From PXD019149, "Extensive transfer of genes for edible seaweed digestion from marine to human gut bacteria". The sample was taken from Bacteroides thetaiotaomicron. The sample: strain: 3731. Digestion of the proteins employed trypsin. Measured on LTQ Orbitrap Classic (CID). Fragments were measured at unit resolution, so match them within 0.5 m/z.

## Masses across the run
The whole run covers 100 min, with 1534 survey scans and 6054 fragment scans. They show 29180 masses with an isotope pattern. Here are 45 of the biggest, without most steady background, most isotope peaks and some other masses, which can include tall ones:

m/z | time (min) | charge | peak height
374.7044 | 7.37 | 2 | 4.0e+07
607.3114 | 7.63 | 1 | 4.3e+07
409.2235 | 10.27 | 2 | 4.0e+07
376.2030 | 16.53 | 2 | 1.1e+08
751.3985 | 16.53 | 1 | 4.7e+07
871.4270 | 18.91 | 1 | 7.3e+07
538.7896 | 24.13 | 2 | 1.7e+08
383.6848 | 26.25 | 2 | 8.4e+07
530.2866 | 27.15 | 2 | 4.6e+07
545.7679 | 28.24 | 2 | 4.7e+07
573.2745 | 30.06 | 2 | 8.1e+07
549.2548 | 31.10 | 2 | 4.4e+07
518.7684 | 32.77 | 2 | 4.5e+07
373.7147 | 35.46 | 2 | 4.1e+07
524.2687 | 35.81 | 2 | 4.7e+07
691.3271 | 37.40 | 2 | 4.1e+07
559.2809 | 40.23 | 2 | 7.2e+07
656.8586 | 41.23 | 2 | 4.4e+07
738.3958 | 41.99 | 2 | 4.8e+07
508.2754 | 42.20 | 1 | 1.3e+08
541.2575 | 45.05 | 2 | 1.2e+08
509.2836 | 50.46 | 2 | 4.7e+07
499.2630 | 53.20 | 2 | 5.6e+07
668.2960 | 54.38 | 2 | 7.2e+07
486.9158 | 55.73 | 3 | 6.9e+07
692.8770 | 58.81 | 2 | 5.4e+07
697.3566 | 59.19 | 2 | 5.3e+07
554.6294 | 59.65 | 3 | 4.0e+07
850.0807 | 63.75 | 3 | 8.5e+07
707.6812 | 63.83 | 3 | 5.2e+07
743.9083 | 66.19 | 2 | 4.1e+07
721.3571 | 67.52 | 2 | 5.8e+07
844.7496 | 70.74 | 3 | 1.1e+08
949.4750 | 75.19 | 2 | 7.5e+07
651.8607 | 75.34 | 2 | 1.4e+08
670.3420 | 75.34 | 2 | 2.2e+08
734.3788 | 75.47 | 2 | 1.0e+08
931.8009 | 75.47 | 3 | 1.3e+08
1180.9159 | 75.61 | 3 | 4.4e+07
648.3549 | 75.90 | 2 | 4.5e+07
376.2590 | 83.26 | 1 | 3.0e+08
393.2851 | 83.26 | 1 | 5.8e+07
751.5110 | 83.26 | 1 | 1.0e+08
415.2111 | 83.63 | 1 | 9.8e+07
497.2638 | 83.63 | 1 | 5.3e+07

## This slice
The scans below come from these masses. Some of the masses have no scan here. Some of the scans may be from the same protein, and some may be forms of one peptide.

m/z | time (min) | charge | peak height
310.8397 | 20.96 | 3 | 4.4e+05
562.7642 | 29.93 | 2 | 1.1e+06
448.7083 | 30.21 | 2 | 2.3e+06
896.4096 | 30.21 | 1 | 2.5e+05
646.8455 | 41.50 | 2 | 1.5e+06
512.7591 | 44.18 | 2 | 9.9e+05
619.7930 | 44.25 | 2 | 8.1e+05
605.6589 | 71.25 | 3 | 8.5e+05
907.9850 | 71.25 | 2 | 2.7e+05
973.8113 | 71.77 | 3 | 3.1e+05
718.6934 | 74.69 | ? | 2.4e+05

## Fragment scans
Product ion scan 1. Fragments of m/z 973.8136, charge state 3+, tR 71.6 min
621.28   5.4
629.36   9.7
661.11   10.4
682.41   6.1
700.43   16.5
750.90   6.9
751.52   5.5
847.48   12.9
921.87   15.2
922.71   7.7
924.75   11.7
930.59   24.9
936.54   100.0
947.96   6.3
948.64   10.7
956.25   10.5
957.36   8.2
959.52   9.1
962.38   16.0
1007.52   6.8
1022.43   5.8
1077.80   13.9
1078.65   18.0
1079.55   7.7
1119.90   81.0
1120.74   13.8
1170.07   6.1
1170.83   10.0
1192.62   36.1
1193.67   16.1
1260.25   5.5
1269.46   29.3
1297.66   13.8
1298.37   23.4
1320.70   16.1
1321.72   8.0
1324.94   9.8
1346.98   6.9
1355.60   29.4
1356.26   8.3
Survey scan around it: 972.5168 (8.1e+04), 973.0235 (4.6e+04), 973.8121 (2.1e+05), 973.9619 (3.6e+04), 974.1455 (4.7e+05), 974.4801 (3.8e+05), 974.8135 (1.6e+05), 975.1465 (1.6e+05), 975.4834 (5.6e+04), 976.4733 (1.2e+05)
Marked peaks: y5 629.36; y6 700.43; y7 847.48; y8 948.64; y10 1192.62; y11 1320.70; y11++ 661.11; y19++ 1119.90; y20++ 1170.07; y22++ 1269.46; y23++ 1297.66; y24++ 1355.60; y25+++ 936.54; b10 1007.52; b11 1078.65; b14++ 750.90; b24++ 1324.94; y16-H2O++ 947.96; y22-H2O++ 1260.25; b17++ or y15++ 921.87; b11 M+1 1079.55; y10 M+1 1193.67; y11 M+1 1321.72
Putative peptide: IPDGPTTPEVAYQMVKDETFAQTQPR
How sure: 99%
From: Glutamate decarboxylase (gadB, A0A174WFK4)

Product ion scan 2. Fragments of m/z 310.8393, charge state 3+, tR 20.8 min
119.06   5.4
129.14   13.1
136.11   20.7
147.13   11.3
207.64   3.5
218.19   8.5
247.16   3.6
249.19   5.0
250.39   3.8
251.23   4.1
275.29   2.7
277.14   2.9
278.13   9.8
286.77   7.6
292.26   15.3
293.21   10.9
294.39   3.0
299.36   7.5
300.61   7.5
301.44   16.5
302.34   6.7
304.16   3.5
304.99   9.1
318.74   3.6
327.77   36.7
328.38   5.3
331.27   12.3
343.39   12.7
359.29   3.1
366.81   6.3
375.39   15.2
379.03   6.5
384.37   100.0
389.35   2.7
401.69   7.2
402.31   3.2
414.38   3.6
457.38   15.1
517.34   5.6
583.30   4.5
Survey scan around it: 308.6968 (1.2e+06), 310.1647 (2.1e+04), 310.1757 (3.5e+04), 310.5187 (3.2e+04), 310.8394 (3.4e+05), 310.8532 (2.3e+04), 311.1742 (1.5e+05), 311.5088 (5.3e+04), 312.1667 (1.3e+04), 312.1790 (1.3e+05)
Marked peaks: y1 147.13; y2 218.19; y3 331.27; y5 517.34; y6++ 327.77; y7++ 384.37; b2 277.14; b3 414.38; y1-H2O 129.14; y7-H2O++ 375.39; a2 249.19; parent-H2O+++ 304.99; imm(Y) 136.11
Putative peptide: YIHGEIAK
How sure: 99%
From: Glutamate decarboxylase (gadB, A0A174WFK4)

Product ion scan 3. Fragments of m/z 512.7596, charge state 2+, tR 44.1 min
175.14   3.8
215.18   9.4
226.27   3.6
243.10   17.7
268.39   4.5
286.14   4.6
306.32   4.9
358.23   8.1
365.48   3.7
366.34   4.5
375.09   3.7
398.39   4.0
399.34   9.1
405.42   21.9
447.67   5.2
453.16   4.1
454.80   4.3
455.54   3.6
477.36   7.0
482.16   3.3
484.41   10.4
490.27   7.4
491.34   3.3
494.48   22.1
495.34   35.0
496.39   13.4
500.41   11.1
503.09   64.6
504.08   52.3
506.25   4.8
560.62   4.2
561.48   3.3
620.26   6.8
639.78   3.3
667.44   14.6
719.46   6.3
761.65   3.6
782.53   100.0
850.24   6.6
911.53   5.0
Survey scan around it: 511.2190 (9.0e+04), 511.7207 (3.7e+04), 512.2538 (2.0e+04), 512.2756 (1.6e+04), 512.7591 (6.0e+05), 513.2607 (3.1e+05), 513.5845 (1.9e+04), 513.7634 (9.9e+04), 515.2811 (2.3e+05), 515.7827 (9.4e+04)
Marked peaks: y1 175.14; y2 306.32; y3 405.42; y5 667.44; y6 782.53; y7 911.53; b2 243.10; b3 358.23; b5 620.26; b6 719.46; a2 215.18
Putative peptide: LEDYVVMR
How sure: 99%
From: Glutamate decarboxylase (gadB, A0A174WFK4)

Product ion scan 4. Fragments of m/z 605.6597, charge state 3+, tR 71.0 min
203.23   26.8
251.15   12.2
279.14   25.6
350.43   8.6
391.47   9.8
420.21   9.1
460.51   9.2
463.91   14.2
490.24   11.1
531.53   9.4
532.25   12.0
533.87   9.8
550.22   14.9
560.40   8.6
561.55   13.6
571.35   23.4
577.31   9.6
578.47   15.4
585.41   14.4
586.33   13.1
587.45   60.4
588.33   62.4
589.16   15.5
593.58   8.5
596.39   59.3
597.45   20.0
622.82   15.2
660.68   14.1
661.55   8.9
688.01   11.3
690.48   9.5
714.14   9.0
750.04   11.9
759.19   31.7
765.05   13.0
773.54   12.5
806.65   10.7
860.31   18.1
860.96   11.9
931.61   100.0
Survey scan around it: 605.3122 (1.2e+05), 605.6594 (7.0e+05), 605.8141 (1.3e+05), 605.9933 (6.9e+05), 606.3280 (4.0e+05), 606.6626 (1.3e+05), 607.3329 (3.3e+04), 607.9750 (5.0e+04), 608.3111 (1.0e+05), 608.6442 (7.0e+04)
Marked peaks: y5 571.35; y13++ 759.19; b11++ 622.82
Putative peptide: NAIAELEKLDFPTPTR
How sure: 60%
From: Glutamate decarboxylase (gadB, A0A174WFK4), if the peptide is right

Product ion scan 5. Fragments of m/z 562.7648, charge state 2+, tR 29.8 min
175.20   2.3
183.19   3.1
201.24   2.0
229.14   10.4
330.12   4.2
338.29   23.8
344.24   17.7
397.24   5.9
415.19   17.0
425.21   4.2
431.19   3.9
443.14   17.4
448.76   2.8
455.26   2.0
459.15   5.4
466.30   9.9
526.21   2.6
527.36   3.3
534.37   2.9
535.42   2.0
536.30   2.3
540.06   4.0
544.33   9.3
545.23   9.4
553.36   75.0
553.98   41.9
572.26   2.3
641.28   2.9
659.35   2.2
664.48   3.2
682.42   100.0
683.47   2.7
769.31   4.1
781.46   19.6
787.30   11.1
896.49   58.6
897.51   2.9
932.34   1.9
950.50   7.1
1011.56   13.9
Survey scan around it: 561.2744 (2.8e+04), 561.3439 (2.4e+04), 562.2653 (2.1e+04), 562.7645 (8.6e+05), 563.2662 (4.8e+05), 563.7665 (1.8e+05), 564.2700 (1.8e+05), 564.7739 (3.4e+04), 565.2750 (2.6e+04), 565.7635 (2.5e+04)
Marked peaks: y1 175.20; y2 338.29; y3 466.30; y4 553.36; y5 682.42; y6 781.46; y7 896.49; y7++ 448.76; y8 1011.56; b2 229.14; b3 344.24; b4 443.14; b5 572.26; b6 659.35; b7 787.30; b8 950.50; y4-NH3 536.30; y5-H2O 664.48; b4-H2O 425.21; b6-H2O 641.28; b7-H2O 769.31; b8-H2O 932.34; a2 201.24; a5 544.33; parent-H2O++ 553.98; y5 M+1 683.47; y7 M+1 897.51
Putative peptide: IDDVESQYR
How sure: 99%
From: Uncharacterized protein (GAN91_24075, A0A6A2JKC0)

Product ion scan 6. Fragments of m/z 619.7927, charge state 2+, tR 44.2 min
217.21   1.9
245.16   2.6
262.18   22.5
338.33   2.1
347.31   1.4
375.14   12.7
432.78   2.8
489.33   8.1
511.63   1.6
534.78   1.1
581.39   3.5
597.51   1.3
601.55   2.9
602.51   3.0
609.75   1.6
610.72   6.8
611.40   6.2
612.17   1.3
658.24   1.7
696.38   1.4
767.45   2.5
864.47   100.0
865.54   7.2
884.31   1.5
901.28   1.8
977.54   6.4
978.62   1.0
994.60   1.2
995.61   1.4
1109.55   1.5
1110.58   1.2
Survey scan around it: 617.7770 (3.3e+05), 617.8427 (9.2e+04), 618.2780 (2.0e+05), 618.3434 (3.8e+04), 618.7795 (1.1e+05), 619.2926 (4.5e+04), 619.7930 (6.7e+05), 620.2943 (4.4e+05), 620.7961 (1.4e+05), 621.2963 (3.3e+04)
Marked peaks: y2 338.33; y4 581.39; y6 767.45; y7 864.47; y7++ 432.78; y8 977.54; y8++ 489.33; b2 262.18; b3 375.14; b2-NH3 245.16; a3 347.31; parent-H2O++ 610.72; y7 M+1 865.54; y8 M+1 978.62
Putative peptide: FNIPADNEYR
How sure: 99%
From: beta-fructofuranosidase (DW780_26115, A0A139KIX5)

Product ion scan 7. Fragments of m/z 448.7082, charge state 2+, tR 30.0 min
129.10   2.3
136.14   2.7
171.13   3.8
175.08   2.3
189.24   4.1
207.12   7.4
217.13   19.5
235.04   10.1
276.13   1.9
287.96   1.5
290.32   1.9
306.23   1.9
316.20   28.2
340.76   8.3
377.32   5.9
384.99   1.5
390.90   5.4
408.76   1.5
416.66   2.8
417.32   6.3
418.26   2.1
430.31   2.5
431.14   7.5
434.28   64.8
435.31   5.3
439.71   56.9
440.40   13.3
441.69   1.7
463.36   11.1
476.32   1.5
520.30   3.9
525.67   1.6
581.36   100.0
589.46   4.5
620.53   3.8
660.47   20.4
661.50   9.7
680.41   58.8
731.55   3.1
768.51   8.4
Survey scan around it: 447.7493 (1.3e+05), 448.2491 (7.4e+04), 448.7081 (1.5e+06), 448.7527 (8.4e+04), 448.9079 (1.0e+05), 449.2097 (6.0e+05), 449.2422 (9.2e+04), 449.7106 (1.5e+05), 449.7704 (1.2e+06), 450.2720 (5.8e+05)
Marked peaks: y1 175.08; y3 377.32; y4 434.28; y5 581.36; y6 680.41; y6++ 340.76; b2 217.13; b3 316.20; b4 463.36; b5 520.30; y4-NH3 417.32; b6-H2O 589.46; a2 189.24; parent-H2O++ 439.71; y4-NH3 M+1 418.26
Putative peptide: TDVFGSDR
How sure: 99%
From: Glutamate decarboxylase (gadB, A0A174WFK4)

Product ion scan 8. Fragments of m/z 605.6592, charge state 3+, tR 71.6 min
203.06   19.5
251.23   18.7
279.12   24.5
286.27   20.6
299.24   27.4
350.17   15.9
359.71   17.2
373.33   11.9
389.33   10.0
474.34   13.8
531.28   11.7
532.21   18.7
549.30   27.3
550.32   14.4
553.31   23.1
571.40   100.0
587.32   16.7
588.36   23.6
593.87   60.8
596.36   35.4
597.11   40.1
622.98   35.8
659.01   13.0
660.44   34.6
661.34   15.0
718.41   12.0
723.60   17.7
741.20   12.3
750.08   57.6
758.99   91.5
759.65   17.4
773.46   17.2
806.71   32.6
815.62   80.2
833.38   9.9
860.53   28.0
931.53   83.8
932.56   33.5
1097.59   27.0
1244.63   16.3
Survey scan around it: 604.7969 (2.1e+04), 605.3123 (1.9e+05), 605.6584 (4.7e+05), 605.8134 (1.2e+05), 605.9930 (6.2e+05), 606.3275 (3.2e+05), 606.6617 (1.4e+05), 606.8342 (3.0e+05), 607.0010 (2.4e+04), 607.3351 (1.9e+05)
Marked peaks: y3 373.33; y4 474.34; y5 571.40; y5++ 286.27; y6 718.41; y6++ 359.71; y7 833.38; y11++ 659.01; y12++ 723.60; y13++ 758.99; y14++ 815.62; b3 299.24; b7 741.20; b10 1097.59; b10++ 549.30; b11 1244.63; b11++ 622.98; y5-H2O 553.31; y13-H2O++ 750.08; y14-H2O++ 806.71
Putative peptide: NAIAELEKLDFPTPTR
How sure: 99%
From: Glutamate decarboxylase (gadB, A0A174WFK4)

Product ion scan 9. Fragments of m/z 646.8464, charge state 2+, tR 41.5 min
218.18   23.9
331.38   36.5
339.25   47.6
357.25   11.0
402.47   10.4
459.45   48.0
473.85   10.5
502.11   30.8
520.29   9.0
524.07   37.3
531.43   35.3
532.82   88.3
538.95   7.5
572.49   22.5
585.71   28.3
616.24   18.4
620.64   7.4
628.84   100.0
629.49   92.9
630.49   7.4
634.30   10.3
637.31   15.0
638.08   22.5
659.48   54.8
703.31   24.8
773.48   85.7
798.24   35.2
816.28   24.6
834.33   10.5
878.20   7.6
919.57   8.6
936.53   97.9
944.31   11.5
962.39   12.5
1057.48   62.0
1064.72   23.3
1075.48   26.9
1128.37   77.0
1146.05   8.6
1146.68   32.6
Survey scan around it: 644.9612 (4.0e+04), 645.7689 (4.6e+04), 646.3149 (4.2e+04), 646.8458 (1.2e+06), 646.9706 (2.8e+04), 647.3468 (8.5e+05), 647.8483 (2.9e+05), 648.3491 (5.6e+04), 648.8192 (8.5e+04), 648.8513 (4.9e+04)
Marked peaks: y2 218.18; y3 331.38; y4 459.45; y5 572.49; y6 659.48; y7 773.48; y8 936.53; y9 1064.72; y9++ 532.82; b3 357.25; b4 520.29; b5 634.30; b7 834.33; b8 962.39; b9 1075.48; b10 1146.68; y8-NH3 919.57; b3-H2O 339.25; b5-H2O 616.24; b6-H2O 703.31; b7-H2O 816.28; parent-H2O++ 638.08
Putative peptide: EVQYNSLQIAK
How sure: 99%
From: Glutamate decarboxylase (gadB, A0A174WFK4)

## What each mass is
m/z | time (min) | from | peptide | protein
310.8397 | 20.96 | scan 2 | YIHGEIAK | gadB
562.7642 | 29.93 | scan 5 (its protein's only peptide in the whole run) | IDDVESQYR | Uncharacterized protein (A0A6A2JKC0) (rests on one peptide)
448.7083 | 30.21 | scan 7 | TDVFGSDR | gadB
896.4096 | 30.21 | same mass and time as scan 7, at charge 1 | TDVFGSDR | gadB
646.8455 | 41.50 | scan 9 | EVQYNSLQIAK | gadB
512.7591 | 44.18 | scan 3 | LEDYVVMR | gadB
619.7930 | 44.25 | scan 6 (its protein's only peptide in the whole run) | FNIPADNEYR | beta-fructofuranosidase (A0A139KIX5) (rests on one peptide)
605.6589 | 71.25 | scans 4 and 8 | NAIAELEKLDFPTPTR | gadB
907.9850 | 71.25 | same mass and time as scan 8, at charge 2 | NAIAELEKLDFPTPTR | gadB
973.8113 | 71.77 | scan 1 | IPDGPTTPEVAYQMVKDETFAQTQPR | gadB
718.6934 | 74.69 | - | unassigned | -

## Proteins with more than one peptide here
- Scans 1, 2, 3, 7, 8 and 9: 6 peptides of Glutamate decarboxylase (gadB, A0A174WFK4). These scans cover residues 13-20, 30-55, 339-357, 412-419 and 440-455 of its 481 residues. Scan 4 may belong here too.